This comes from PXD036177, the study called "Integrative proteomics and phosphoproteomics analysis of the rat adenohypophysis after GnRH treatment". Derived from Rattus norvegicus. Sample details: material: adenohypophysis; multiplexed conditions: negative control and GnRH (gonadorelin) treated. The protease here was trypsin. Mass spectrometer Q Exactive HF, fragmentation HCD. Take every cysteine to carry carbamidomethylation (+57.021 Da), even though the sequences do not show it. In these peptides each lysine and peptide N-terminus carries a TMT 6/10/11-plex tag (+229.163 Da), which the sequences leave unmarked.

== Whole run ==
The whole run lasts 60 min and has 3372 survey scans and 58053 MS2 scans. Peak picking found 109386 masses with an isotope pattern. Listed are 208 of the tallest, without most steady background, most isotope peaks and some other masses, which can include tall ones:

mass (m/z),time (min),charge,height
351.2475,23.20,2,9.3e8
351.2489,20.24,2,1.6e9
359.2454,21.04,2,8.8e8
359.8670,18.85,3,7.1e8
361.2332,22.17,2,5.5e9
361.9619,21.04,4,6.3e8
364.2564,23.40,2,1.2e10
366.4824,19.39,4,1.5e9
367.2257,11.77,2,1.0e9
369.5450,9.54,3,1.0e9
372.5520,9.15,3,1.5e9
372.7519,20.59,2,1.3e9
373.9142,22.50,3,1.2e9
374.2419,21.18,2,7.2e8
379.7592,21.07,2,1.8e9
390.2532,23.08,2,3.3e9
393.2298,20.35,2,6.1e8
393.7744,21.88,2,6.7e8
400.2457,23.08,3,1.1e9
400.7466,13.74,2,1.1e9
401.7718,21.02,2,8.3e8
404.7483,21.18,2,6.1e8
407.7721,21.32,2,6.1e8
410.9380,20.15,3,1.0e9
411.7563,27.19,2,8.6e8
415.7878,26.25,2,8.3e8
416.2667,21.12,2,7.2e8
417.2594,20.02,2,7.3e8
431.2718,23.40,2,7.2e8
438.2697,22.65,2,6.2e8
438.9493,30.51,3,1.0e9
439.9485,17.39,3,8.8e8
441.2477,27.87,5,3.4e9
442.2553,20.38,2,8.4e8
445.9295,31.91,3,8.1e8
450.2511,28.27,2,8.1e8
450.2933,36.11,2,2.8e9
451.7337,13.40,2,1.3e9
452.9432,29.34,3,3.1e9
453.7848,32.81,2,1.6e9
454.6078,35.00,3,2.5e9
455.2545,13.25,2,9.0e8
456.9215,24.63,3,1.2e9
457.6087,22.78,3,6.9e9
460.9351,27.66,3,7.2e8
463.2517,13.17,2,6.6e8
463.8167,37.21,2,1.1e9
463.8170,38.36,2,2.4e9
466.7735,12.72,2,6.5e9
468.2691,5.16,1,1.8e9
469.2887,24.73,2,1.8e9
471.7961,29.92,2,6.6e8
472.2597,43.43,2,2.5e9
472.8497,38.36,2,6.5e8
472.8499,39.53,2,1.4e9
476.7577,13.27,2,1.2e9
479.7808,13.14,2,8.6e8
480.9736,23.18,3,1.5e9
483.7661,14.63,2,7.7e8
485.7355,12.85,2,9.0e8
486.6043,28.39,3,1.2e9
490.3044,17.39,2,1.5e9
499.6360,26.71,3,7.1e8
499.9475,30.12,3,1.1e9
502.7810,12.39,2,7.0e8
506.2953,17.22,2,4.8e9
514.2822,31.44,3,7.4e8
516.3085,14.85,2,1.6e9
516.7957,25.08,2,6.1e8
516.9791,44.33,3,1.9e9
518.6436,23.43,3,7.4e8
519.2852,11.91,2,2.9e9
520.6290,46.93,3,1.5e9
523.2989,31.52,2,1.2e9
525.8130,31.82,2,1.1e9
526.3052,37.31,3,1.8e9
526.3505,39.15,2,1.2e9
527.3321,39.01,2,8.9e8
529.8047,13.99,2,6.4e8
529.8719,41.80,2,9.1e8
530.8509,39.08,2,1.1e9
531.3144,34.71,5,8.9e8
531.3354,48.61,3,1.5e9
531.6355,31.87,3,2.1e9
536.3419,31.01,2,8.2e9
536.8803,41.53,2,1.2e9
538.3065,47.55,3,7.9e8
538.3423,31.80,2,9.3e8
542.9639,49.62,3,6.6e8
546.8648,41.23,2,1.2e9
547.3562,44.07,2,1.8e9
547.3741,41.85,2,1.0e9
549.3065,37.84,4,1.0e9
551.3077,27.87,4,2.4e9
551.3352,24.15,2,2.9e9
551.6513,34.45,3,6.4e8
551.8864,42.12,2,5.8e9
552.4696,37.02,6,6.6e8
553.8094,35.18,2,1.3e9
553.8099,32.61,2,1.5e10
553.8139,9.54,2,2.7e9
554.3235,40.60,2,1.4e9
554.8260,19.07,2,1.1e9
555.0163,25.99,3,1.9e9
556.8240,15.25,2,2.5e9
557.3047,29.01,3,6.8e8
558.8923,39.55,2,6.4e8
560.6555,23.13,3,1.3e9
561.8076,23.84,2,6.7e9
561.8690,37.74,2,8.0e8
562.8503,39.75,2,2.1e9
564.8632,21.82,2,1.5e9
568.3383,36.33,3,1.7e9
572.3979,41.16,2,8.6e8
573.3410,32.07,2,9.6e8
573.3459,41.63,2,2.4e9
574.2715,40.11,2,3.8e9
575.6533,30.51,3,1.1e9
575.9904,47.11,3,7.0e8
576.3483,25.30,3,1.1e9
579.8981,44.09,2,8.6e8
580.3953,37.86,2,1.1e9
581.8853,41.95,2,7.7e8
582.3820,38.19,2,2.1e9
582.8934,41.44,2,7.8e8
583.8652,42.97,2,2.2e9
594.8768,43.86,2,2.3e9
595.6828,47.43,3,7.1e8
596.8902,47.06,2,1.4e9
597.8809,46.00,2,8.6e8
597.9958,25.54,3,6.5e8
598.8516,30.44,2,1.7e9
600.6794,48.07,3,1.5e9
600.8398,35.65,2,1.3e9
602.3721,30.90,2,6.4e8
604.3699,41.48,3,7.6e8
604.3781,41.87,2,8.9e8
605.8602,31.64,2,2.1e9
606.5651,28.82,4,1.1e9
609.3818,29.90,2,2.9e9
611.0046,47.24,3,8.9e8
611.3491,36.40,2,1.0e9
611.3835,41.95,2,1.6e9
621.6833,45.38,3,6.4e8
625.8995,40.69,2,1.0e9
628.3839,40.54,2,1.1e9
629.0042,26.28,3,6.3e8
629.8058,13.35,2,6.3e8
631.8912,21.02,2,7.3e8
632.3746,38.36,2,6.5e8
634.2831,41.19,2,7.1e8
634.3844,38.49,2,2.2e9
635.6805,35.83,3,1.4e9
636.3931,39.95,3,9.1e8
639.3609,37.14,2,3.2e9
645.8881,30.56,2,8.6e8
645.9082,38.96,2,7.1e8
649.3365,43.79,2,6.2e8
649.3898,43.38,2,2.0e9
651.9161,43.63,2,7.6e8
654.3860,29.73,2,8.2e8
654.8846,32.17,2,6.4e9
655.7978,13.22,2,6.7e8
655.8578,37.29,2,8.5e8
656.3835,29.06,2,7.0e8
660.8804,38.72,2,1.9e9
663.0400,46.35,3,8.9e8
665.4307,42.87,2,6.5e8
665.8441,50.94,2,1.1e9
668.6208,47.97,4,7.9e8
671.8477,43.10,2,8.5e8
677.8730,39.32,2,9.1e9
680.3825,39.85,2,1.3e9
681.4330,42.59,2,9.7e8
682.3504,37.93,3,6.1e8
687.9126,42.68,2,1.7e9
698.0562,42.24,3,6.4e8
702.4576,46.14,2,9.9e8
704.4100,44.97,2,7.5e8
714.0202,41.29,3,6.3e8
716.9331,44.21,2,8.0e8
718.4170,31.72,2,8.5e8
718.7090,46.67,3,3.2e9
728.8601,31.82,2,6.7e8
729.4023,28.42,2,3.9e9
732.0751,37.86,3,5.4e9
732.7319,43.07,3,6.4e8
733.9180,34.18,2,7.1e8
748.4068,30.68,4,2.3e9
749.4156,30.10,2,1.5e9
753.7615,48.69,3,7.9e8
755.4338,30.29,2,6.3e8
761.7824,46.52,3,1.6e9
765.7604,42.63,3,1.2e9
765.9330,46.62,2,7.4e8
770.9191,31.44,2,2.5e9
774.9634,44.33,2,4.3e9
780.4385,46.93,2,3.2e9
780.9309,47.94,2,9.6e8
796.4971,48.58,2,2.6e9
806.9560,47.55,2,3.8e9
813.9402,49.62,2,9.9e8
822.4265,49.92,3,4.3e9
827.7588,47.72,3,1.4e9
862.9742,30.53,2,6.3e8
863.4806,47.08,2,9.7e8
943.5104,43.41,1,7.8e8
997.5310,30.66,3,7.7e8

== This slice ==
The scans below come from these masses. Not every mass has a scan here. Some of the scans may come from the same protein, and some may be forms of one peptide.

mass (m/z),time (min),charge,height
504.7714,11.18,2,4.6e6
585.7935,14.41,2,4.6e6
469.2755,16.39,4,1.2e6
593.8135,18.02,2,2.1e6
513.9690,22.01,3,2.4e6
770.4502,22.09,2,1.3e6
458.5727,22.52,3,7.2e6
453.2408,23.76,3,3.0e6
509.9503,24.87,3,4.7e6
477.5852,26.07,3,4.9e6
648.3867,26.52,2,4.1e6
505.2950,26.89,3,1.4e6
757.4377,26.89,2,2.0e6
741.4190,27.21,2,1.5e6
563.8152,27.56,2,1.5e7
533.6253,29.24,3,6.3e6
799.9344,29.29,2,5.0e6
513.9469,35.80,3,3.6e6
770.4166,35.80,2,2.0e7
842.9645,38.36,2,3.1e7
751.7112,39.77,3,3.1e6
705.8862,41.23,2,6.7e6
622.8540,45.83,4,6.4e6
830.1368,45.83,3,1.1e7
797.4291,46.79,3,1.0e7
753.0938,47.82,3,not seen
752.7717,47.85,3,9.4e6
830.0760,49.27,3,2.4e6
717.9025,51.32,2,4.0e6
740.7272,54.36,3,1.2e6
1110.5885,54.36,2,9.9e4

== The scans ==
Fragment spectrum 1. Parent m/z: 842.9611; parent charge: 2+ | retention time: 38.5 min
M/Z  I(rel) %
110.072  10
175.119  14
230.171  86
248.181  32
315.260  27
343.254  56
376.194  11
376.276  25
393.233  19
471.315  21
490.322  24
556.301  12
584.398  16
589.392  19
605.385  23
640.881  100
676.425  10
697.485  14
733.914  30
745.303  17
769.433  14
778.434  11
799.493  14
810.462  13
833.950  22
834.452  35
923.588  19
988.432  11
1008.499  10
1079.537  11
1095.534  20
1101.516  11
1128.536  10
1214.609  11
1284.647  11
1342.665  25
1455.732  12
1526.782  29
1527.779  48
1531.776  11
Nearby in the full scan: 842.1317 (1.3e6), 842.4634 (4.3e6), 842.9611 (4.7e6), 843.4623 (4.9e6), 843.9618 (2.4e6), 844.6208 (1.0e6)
Best candidate: LQLLSRPQDGEAE
Confidence in the match: 99%
Fragment ions: 230.171 is cleaved tag, 315.260 is a1, 343.254 is b1, 471.315 is b2, 584.398 is b3, 640.881 is b9^2, 697.485 is b4, 733.914 is b11^2, 745.303 is y7, 769.433 is b12^2, 833.950 is precursor-H2O^2, 834.452 is precursor-NH3^2, 923.588 is b6-NH3, 988.432 is y9, 1101.516 is y10, 1214.609 is y11, 1342.665 is y12

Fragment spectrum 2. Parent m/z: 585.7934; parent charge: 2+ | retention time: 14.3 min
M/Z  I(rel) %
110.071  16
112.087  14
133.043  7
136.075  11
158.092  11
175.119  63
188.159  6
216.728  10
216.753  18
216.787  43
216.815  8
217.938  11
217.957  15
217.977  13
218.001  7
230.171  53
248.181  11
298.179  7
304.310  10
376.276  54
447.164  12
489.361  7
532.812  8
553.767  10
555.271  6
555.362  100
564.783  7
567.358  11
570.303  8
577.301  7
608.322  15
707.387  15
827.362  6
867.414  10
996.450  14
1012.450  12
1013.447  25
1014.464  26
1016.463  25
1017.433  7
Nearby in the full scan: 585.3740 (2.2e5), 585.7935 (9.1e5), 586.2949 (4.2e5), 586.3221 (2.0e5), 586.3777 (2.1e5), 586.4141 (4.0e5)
Best candidate: NTYVCER
Confidence in the match: 95%
Fragment ions: 112.087 is immonium R-NH3, 133.043 is immonium C(cam), 136.075 is immonium Y, 158.092 is y1-NH3, 175.119 is y1, 447.164 is y3-NH3, 608.322 is b3, 707.387 is b4, 827.362 is y6, 867.414 is b5, 996.450 is b6

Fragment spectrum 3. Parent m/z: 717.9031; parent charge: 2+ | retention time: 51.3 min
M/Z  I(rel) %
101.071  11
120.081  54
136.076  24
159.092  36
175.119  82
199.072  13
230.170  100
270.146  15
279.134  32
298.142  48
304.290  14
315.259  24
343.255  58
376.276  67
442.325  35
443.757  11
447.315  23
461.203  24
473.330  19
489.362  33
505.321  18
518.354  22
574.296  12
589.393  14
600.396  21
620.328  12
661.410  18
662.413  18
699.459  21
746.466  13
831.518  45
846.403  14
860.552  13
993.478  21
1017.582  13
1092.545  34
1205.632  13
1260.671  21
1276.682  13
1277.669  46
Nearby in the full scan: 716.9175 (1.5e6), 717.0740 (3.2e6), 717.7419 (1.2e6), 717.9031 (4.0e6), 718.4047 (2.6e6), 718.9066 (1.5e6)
Best candidate: LVFELWQDR
Confidence in the match: 99%
Fragment ions: 101.071 is immonium Q, 120.081 is immonium F, 159.092 is immonium W, 175.119 is y1, 230.170 is cleaved tag, 315.259 is a1, 343.255 is b1, 442.325 is b2, 589.393 is b3, 831.518 is b5, 846.403 is y6, 993.478 is y7, 1017.582 is b6, 1092.545 is y8, 1260.671 is b8

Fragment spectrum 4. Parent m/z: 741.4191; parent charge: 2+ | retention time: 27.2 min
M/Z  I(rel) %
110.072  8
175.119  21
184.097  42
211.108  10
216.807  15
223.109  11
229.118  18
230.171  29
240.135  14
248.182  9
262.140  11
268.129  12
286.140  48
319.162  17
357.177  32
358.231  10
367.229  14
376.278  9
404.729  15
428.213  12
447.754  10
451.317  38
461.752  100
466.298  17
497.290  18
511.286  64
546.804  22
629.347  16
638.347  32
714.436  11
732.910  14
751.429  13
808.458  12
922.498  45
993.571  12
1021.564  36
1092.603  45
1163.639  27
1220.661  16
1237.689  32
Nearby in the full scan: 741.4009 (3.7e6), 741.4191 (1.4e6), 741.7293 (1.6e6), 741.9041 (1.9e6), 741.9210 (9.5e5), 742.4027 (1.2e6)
Best candidate: QLLTENELHR
Confidence in the match: 60%
Fragment ions: 110.072 is immonium H, 175.119 is y1, 230.171 is cleaved tag, 358.231 is b1, 732.910 is precursor-NH3^2

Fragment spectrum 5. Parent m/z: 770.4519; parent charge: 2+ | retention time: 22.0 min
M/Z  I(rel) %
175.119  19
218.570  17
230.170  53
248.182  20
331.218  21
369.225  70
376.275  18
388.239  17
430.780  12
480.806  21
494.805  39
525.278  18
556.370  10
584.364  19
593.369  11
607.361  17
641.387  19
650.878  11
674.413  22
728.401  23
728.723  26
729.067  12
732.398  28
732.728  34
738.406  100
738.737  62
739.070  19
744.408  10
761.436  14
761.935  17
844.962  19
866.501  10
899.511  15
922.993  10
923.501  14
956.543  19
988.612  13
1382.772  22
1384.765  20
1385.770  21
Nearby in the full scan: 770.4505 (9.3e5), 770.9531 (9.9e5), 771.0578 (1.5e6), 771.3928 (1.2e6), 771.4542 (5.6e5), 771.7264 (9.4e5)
Best candidate: TGPVGPQGPSGK
Confidence in the match: 99%
Fragment ions: 230.170 is cleaved tag, 331.218 is b1, 376.275 is y1, 388.239 is b2, 556.370 is a4, 584.364 is b4, 641.387 is b5, 674.413 is y5, 761.436 is precursor-H2O^2, 761.935 is precursor-NH3^2, 866.501 is b7, 899.511 is y7, 923.501 is b8, 956.543 is y8

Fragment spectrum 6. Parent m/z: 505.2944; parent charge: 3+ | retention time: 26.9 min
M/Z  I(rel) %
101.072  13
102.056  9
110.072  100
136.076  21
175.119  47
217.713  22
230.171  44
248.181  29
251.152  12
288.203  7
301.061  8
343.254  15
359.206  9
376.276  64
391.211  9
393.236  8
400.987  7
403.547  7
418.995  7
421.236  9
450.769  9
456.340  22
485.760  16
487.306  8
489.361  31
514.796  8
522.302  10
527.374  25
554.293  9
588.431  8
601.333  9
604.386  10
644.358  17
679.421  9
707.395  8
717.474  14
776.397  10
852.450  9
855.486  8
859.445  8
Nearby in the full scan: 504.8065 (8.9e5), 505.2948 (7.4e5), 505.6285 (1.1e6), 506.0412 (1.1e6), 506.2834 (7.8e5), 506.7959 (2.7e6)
Best candidate: ILAQSNNQQLR
Confidence in the match: 99%
Fragment ions: 101.072 is immonium Q, 175.119 is y1, 230.171 is cleaved tag, 288.203 is y2, 343.254 is b1, 391.211 is y10^3, 456.340 is b2, 527.374 is b3, 859.445 is y7

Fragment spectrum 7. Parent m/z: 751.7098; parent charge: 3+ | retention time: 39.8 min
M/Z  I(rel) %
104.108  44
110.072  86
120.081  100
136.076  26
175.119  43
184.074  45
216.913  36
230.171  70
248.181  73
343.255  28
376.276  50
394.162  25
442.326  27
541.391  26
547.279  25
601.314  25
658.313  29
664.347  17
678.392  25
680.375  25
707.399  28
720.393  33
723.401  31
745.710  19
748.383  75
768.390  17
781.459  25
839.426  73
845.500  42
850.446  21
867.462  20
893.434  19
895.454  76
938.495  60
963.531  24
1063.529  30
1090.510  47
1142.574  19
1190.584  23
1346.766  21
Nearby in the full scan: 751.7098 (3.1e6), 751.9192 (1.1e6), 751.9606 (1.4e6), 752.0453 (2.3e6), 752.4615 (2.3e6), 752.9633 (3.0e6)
Best candidate: GQEGFFPAN(deam)HVASETLYR
Confidence in the match: 85%
Fragment ions: 110.072 is immonium H, 120.081 is immonium F, 136.076 is immonium Y, 175.119 is y1, 230.171 is cleaved tag, 601.314 is b4, 658.313 is b10^2, 720.393 is a5, 745.710 is precursor-H2O^3, 748.383 is b5, 768.390 is y6, 839.426 is y7, 867.462 is a6, 895.454 is b6, 938.495 is y8, 1063.529 is b8, 1190.584 is y10

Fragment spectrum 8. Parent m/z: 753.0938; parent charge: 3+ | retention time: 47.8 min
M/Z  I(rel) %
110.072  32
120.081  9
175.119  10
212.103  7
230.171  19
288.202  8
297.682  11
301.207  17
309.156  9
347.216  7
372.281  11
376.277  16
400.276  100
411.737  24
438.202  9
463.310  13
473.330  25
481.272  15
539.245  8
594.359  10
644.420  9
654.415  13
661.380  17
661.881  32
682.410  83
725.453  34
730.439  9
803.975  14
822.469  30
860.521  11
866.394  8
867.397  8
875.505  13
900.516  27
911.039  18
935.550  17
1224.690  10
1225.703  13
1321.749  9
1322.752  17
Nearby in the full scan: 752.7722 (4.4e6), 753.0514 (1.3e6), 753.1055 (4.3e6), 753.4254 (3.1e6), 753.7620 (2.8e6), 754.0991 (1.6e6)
Best candidate: NHLVEIPPNLPSSLVELR at M+1
Confidence in the match: 85%
Fragment ions: 110.072 is immonium H, 175.119 is y1, 230.171 is cleaved tag, 288.202 is y2, 297.682 is b3^2, 309.156 is int PPN, 347.216 is b4^2, 411.737 is b5^2, 481.272 is b2, 594.359 is b3, 661.380 is y12^2, 661.881 is y12^2 13C, 822.469 is b5, 900.516 is y8, 935.550 is b6, 1224.690 is y11, 1225.703 is y11 13C, 1321.749 is y12, 1322.752 is y12 13C

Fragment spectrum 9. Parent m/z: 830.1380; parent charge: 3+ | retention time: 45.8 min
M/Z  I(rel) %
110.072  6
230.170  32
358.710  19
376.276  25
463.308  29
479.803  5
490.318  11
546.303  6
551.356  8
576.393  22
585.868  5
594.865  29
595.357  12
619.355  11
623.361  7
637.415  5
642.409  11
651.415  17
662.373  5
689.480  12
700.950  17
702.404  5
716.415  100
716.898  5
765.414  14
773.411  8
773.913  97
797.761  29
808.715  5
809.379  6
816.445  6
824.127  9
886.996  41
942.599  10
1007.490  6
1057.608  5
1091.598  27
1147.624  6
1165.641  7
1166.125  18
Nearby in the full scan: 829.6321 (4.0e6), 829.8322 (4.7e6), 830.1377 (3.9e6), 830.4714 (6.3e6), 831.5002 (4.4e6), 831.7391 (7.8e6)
Best candidate: ELKETEGWDILPENK
Confidence in the match: 99%
Fragment ions: 230.170 is cleaved tag, 358.710 is y4^2, 376.276 is y1, 479.803 is b4^2, 490.318 is y2, 623.361 is b7^2, 716.415 is y4, 773.913 is b9^2, 824.127 is precursor-H2O^3, 886.996 is b11^2, 1057.608 is y7

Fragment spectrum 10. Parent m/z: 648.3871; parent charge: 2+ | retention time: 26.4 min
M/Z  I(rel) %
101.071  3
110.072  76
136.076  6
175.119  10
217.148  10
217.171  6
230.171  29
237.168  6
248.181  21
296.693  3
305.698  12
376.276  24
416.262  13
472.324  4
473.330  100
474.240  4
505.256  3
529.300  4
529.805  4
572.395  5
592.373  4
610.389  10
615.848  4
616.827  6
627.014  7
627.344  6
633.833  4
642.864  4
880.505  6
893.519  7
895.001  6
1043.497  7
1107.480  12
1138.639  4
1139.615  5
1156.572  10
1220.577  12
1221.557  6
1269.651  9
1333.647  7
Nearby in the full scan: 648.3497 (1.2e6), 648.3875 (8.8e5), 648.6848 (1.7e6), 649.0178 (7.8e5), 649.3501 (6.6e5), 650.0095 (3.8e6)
Best candidate: TALIHDGLAR
Confidence in the match: 30%
Other contenders: TAIIHDGLAR (confidence 30%)
Fragment ions under the best match: 110.072 is immonium H, 175.119 is y1, 230.171 is cleaved tag, 416.262 is y4, 880.505 is b6

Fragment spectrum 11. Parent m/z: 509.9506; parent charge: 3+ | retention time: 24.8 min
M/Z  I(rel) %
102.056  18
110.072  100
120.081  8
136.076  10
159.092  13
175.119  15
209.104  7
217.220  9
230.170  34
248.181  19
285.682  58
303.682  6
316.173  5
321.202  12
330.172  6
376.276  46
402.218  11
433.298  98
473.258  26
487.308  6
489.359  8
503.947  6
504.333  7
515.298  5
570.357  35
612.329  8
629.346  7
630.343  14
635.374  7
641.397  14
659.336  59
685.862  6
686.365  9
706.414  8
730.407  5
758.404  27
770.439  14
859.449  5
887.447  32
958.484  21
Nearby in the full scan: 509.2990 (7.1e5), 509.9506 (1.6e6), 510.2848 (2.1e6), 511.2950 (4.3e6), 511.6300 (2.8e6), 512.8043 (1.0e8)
Best candidate: GDAWVEAHGK
Confidence in the match: 99%
Fragment ions: 102.056 is immonium E, 110.072 is immonium H, 159.092 is immonium W, 209.104 is int AH, 230.170 is cleaved tag, 285.682 is y3^2, 321.202 is y4^2, 376.276 is y1, 402.218 is b2, 433.298 is y2, 473.258 is b3, 503.947 is precursor-H2O^3, 570.357 is y3, 612.329 is y9-H2O^2, 641.397 is y4, 659.336 is b4, 730.407 is a5, 758.404 is b5, 770.439 is y5, 859.449 is a6, 887.447 is b6, 958.484 is b7

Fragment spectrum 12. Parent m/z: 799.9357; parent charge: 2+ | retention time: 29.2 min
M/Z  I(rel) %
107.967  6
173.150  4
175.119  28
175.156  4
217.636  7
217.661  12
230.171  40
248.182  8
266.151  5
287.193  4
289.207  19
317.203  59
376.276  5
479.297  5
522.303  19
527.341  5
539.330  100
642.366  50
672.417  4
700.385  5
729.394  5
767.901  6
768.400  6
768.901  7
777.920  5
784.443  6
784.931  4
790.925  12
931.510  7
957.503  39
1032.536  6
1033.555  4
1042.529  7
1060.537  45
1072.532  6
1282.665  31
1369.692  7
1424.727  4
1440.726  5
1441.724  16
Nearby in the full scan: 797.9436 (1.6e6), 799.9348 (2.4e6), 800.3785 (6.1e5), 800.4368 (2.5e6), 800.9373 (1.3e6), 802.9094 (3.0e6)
Best candidate: SPLDSTTEPPAVR
Confidence in the match: 99%
Fragment ions: 175.119 is y1, 230.171 is cleaved tag, 266.151 is int PPA, 289.207 is a1, 317.203 is b1, 522.303 is y5-NH3, 527.341 is b3, 539.330 is y5, 642.366 is b4, 729.394 is b5, 790.925 is precursor-H2O^2, 957.503 is y9, 1032.536 is a8, 1042.529 is b8-H2O, 1060.537 is b8, 1072.532 is y10, 1282.665 is y12

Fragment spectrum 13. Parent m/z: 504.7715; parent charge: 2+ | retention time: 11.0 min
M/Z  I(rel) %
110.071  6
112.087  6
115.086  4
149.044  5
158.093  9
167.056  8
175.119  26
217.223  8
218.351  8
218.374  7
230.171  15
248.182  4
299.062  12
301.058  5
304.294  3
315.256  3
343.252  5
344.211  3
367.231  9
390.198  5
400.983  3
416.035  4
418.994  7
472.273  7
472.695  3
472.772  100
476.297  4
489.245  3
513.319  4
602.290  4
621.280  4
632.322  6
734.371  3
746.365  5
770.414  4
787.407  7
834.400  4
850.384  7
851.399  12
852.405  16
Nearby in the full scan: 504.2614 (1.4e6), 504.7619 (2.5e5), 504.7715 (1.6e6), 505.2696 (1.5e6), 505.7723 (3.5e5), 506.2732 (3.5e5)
Best candidate: unknown

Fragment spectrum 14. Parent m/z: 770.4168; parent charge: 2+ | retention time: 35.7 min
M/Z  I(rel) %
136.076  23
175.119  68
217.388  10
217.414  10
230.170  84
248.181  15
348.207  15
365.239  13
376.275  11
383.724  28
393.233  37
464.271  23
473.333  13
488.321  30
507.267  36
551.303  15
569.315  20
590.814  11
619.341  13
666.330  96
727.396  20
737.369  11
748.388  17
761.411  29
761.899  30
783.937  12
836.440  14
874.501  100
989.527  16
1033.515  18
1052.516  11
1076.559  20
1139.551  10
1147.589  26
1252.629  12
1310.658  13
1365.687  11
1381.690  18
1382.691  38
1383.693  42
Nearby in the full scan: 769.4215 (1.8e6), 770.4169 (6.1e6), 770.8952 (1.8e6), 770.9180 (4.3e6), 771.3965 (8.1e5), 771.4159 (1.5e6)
Best candidate: YASN(deam)AVSESLIR
Confidence in the match: 99%
Fragment ions: 136.076 is immonium Y, 175.119 is y1, 230.170 is cleaved tag, 365.239 is a1, 393.233 is b1, 464.271 is b2, 488.321 is y4, 551.303 is b3, 666.330 is b4, 737.369 is b5, 761.411 is precursor-H2O^2, 761.899 is precursor-NH3^2, 836.440 is b6, 874.501 is y8, 989.527 is y9, 1052.516 is b8, 1076.559 is y10, 1139.551 is b9, 1147.589 is y11, 1252.629 is b10

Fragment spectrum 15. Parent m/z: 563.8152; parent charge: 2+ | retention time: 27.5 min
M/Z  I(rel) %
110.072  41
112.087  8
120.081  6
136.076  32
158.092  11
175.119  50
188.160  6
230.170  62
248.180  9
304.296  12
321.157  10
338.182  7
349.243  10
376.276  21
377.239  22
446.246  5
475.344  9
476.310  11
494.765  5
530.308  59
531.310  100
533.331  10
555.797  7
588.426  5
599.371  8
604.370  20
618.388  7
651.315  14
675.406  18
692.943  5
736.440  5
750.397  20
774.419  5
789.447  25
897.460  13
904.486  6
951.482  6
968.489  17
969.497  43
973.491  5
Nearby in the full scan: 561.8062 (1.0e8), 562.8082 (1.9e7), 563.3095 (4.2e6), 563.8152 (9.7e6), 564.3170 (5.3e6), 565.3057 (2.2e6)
Best candidate: FVGAANYR
Confidence in the match: 99%
Fragment ions: 112.087 is immonium R-NH3, 120.081 is immonium F, 136.076 is immonium Y, 158.092 is y1-NH3, 175.119 is y1, 230.170 is cleaved tag, 321.157 is y2-NH3, 338.182 is y2, 349.243 is a1, 377.239 is b1, 476.310 is b2, 533.331 is b3, 604.370 is b4, 651.315 is y6, 675.406 is b5, 750.397 is y7, 789.447 is b6

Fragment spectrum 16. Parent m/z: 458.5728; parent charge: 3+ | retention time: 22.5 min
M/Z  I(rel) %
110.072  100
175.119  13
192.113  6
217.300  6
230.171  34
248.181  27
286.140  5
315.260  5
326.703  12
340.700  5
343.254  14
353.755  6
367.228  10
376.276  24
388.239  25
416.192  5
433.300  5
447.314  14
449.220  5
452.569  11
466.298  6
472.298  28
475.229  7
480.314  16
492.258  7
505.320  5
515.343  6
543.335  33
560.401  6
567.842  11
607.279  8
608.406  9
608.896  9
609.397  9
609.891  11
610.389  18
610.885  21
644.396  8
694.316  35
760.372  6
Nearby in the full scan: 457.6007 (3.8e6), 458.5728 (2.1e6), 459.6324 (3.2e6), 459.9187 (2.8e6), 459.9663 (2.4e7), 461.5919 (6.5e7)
Best candidate: LEAHSDW(diox)VR
Confidence in the match: 90%
Fragment ions: 110.072 is immonium H, 175.119 is y1, 230.171 is cleaved tag, 315.260 is a1, 340.700 is b4^2, 343.254 is b1, 416.192 is y6^2, 452.569 is precursor-H2O^3, 472.298 is b2, 475.229 is y3-NH3, 492.258 is y3, 515.343 is a3, 543.335 is b3, 607.279 is y4, 694.316 is y5

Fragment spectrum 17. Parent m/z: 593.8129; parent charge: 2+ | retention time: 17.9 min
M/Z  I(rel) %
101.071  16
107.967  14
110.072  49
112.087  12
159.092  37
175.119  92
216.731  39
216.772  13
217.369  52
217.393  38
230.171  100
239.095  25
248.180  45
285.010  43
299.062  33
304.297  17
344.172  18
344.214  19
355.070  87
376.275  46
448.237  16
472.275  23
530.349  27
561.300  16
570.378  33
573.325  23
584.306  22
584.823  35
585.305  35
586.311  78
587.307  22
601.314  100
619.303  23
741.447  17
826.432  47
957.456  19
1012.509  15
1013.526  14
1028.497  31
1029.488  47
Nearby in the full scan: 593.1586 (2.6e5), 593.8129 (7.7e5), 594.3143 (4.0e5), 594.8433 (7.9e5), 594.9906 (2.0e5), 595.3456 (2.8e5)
Best candidate: NQEPQWR
Confidence in the match: 50%
Fragment ions: 101.071 is immonium Q, 112.087 is immonium R-NH3, 159.092 is immonium W, 175.119 is y1, 230.171 is cleaved tag, 344.172 is y2-NH3, 344.214 is b1, 472.275 is b2, 573.325 is a3, 585.305 is precursor-NH3^2, 586.311 is y4, 601.314 is b3, 826.432 is b5, 1012.509 is b6

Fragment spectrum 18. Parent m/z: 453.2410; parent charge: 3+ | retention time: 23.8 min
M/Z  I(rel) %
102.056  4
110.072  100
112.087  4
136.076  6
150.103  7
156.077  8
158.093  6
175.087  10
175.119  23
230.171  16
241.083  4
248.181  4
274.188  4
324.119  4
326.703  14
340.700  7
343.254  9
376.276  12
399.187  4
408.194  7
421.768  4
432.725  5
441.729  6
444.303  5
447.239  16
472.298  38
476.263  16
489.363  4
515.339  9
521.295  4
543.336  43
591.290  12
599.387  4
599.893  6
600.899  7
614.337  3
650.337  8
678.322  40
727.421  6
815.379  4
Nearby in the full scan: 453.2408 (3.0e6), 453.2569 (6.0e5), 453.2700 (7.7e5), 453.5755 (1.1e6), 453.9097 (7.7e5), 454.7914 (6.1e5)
Compared with scan 16, this peptide measures about 16.00 Da lighter. The peaks in common include that scan's b1, b2, b3, b4^2 and y1. Moved by the same mass, divided by the ion's charge: scan 16's y3 to 476.263, y4 to 591.290, y5 to 678.322, y6^2 to 408.194.
Best candidate: LEAHSDW(ox)VR
Confidence in the match: 90%
Fragment ions: 102.056 is immonium E, 110.072 is immonium H, 112.087 is immonium R-NH3, 158.093 is y1-NH3, 175.119 is y1, 230.171 is cleaved tag, 274.188 is y2, 340.700 is b4^2, 343.254 is b1, 399.187 is y6-H2O^2, 408.194 is y6^2, 432.725 is b6-H2O^2, 441.729 is b6^2, 444.303 is a2, 447.239 is precursor-H2O^3, 472.298 is b2, 476.263 is y3, 515.339 is a3, 543.336 is b3, 591.290 is y4, 678.322 is y5, 815.379 is y6

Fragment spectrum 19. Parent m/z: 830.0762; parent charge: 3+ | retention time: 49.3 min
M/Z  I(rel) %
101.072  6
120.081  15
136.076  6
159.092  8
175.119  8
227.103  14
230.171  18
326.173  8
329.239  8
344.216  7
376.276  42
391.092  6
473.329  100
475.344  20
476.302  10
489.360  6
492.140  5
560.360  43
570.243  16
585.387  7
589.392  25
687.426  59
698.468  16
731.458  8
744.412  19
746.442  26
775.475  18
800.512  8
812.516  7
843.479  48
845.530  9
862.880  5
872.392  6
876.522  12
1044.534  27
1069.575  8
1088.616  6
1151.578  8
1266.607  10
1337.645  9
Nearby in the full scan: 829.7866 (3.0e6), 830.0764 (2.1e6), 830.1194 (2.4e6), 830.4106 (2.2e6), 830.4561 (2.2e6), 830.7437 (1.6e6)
Best candidate: VFIWTCDDASGNM(ox)WSPK
Confidence in the match: 99%
Fragment ions: 120.081 is immonium F, 159.092 is immonium W, 230.171 is cleaved tag, 329.239 is b1, 376.276 is y1, 391.092 is int CDD, 473.329 is y2, 492.140 is int TCDD, 560.360 is y3, 589.392 is b3, 746.442 is y4, 775.475 is b4, 876.522 is b5, 1151.578 is b7, 1266.607 is b8, 1337.645 is b9

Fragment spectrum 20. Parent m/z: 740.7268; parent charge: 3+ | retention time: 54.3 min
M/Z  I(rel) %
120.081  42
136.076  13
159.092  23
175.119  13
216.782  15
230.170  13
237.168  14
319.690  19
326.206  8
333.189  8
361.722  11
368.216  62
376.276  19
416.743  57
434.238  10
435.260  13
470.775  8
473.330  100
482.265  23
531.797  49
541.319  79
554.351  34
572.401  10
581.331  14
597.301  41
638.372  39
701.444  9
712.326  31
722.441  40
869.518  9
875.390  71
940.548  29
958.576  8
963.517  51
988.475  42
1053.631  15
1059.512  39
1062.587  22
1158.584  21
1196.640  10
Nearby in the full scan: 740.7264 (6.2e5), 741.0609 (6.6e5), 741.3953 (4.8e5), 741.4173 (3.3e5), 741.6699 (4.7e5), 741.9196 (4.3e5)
Best candidate: PVDPPPMVVALYDYTASR
Confidence in the match: 99%
Fragment ions: 136.076 is immonium Y, 175.119 is y1, 230.170 is cleaved tag, 333.189 is y3, 434.238 is y4, 541.319 is b3, 597.301 is y5, 638.372 is b4, 712.326 is y6, 875.390 is y7, 963.517 is b7, 988.475 is y8, 1059.512 is y9, 1062.587 is b8, 1158.584 is y10

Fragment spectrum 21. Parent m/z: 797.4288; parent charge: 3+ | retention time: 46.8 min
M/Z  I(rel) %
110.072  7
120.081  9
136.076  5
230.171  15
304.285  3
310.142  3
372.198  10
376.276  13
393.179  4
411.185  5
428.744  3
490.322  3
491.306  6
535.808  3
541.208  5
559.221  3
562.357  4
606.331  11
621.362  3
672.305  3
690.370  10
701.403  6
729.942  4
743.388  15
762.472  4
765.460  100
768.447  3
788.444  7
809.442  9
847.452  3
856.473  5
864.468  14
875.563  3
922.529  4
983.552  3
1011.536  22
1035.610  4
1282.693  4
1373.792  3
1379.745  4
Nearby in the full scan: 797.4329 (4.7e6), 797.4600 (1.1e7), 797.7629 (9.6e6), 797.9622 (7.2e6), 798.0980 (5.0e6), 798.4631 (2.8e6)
Best candidate: EQLTYFPPDTLLHDDK
Confidence in the match: 99%
Fragment ions: 110.072 is immonium H, 120.081 is immonium F, 136.076 is immonium Y, 230.171 is cleaved tag, 310.142 is int PPD, 372.198 is y4^2, 376.276 is y1, 411.185 is int PPDT, 428.744 is y5^2, 491.306 is y2, 535.808 is y7^2, 606.331 is y3, 690.370 is y10^2, 701.403 is b4, 743.388 is y4, 856.473 is y5, 864.468 is b5, 1011.536 is b6, 1282.693 is y9, 1379.745 is y10

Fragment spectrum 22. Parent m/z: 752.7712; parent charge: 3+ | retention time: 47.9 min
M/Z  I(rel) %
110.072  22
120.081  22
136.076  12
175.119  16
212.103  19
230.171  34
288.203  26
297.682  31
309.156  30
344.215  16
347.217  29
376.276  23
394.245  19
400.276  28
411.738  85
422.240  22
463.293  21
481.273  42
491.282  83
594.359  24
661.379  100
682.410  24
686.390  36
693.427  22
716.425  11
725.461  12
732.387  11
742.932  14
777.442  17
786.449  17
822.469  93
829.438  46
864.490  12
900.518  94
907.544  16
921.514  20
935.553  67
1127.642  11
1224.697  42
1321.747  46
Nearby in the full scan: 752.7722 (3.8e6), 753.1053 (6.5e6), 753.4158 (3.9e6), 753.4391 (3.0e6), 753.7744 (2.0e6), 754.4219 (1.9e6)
Best candidate: NHLVEIPPNLPSSLVELR
Confidence in the match: 99%
Fragment ions: 110.072 is immonium H, 175.119 is y1, 212.103 is int PN, 230.171 is cleaved tag, 288.203 is y2, 297.682 is b3^2, 309.156 is int PPN, 344.215 is b1, 347.217 is b4^2, 411.738 is b5^2, 422.240 is int IPPN, 481.273 is b2, 594.359 is b3, 661.379 is y12^2, 693.427 is b4, 716.425 is y6, 822.469 is b5, 900.518 is y8, 935.553 is b6, 1127.642 is y10, 1224.697 is y11, 1321.747 is y12

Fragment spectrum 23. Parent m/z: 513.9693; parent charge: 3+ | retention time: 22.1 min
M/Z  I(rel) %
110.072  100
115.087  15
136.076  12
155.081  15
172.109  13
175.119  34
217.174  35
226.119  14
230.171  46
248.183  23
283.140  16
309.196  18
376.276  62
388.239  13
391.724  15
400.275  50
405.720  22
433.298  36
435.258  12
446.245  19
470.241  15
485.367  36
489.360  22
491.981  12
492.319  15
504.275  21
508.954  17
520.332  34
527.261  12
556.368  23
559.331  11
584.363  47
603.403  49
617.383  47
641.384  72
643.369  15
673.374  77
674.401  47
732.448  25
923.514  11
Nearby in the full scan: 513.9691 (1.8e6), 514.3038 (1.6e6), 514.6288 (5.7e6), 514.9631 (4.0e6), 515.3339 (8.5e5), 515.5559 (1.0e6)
The same neutral mass as scan 5, in a different charge state and at about the same time. The peaks in common include scan 5's b2, b4, b5, b8, y1 and y5.
Best candidate: TGPVGPQGPSGK
Confidence in the match: 99%
Fragment ions: 230.171 is cleaved tag, 283.140 is int GPQ, 309.196 is y4^2, 376.276 is y1, 388.239 is b2, 433.298 is y2, 520.332 is y3, 556.368 is a4, 584.363 is b4, 617.383 is y4, 641.384 is b5, 674.401 is y5, 923.514 is b8

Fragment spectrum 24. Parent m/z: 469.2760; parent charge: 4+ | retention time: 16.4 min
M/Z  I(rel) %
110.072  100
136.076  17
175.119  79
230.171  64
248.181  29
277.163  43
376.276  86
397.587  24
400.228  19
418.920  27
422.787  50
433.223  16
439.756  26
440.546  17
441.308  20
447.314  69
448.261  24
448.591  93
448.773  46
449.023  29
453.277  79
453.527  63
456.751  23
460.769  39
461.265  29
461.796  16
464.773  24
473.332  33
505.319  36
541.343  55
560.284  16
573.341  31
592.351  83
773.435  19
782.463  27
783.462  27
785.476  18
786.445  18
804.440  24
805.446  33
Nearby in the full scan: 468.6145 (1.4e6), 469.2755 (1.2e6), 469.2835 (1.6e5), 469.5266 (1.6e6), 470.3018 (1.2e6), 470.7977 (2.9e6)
Best candidate: LGSKPM(ox)GHSEK
Confidence in the match: 99%
Fragment ions: 110.072 is immonium H, 230.171 is cleaved tag, 376.276 is y1, 422.787 is b4^2, 453.277 is precursor-CH4SO^4, 453.527 is precursor-CH4SO^4 13C, 464.773 is precursor-H2O^4, 505.319 is y2, 573.341 is b7^2, 592.351 is y3

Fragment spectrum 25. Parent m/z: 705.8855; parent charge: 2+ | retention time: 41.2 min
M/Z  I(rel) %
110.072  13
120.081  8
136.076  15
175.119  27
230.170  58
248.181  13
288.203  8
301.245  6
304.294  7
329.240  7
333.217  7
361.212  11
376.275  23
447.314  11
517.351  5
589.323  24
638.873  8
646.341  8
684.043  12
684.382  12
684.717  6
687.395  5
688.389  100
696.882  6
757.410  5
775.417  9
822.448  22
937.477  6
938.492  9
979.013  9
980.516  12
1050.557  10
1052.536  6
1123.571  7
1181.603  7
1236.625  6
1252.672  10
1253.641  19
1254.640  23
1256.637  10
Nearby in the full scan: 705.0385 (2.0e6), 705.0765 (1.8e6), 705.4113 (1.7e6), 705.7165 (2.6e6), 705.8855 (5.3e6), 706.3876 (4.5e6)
Best candidate: MIDVSYNAIR
Confidence in the match: 99%
Fragment ions: 136.076 is immonium Y, 175.119 is y1, 230.170 is cleaved tag, 288.203 is y2, 333.217 is a1, 361.212 is b1, 589.323 is b3, 688.389 is b4, 696.882 is precursor-H2O^2, 757.410 is b5-H2O, 775.417 is b5, 822.448 is y7, 937.477 is y8, 938.492 is b6, 1050.557 is y9, 1052.536 is b7, 1123.571 is b8

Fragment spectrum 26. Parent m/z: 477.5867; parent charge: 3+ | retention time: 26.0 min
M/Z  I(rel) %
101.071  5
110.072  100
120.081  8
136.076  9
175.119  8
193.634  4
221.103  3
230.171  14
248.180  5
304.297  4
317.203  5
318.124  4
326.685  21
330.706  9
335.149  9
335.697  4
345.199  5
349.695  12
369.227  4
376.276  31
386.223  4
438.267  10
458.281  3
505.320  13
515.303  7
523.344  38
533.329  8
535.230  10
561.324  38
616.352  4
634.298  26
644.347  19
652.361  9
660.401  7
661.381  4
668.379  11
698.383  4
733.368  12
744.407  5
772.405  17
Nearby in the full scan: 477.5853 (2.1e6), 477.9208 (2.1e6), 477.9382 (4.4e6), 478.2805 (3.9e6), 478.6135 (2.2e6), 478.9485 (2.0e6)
Best candidate: SPFHVVAECR
Confidence in the match: 99%
Fragment ions: 110.072 is immonium H, 120.081 is immonium F, 175.119 is y1, 230.171 is cleaved tag, 317.203 is b1, 318.124 is y2-NH3, 335.149 is y2, 349.695 is b4^2, 533.329 is a3, 535.230 is y4, 561.324 is b3, 634.298 is y5, 698.383 is b4, 733.368 is y6

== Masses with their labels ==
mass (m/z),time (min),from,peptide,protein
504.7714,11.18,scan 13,unlabelled,-
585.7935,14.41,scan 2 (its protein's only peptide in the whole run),NTYVCER,Mark1 (rests on one peptide)
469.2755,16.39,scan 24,LGSKPM(ox)GHSEK,Ahi1
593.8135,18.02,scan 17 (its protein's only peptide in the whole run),NQEPQWR (uncertain),"Slc4a2, if the peptide is right (rests on one peptide)"
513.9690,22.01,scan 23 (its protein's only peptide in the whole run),TGPVGPQGPSGK,Col11a1 (rests on one peptide)
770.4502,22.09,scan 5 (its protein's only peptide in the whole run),TGPVGPQGPSGK,Col11a1 (rests on one peptide)
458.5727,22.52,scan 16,LEAHSDW(diox)VR,Sec13
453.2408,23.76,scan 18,LEAHSDW(ox)VR,Sec13
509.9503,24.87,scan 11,GDAWVEAHGK,Hspa9
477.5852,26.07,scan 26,SPFHVVAECR,Dnpep
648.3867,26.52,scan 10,TALIHDGLAR (only a guess),"Rps12, if the peptide is right"
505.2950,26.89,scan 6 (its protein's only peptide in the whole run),ILAQSNNQQLR,Ncoa6 (rests on one peptide)
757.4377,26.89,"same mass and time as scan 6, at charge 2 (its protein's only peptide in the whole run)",ILAQSNNQQLR,Ncoa6 (rests on one peptide)
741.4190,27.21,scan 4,QLLTENELHR (uncertain),"Hexim1, if the peptide is right"
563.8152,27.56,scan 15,FVGAANYR,Ahi1
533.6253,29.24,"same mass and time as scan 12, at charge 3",SPLDSTTEPPAVR,Sec24c
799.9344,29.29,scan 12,SPLDSTTEPPAVR,Sec24c
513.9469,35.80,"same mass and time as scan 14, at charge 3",YASN(deam)AVSESLIR,Dnpep
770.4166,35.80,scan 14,YASN(deam)AVSESLIR,Dnpep
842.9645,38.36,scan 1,LQLLSRPQDGEAE,Nrm
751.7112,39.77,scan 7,GQEGFFPAN(deam)HVASETLYR,Ahi1
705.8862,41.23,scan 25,MIDVSYNAIR,Sec24c
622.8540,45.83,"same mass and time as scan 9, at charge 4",ELKETEGWDILPENK,Dnpep
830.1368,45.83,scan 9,ELKETEGWDILPENK,Dnpep
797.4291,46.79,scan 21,EQLTYFPPDTLLHDDK,Ahi1
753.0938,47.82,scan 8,NHLVEIPPNLPSSLVELR at M+1,Bgn
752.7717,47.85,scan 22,NHLVEIPPNLPSSLVELR,Bgn
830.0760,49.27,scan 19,VFIWTCDDASGNM(ox)WSPK,Sec13
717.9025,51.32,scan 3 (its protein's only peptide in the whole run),LVFELWQDR,Pxylp1 (rests on one peptide)
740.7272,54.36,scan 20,PVDPPPMVVALYDYTASR,Ahi1
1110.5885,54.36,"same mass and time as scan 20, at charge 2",PVDPPPMVVALYDYTASR,Ahi1

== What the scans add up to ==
- Scans 7, 15, 20, 21 and 24: 5 peptides of Jouberin (Ahi1, Q6DTM3). These scans cover residues 67-82, 688-695, 901-918, 948-965 and 1006-1016 of its 1047 residues.
- Scans 9, 14 and 26: 3 peptides of Aspartyl aminopeptidase (Dnpep, A6JW17). These scans cover residues 35-44, 54-68 and 386-397 of its 480 residues.
- Scans 12 and 25: 2 peptides of SEC24 homolog C, COPII coat complex component (Sec24c, A0A0G2K626). These scans cover residues 531-540 and 981-993 of its 1118 residues.
- Scans 16, 18 and 19: 2 peptides of Protein SEC13 homolog (Sec13, Q5XFW8). These scans cover residues 208-216 and 240-256 of its 322 residues.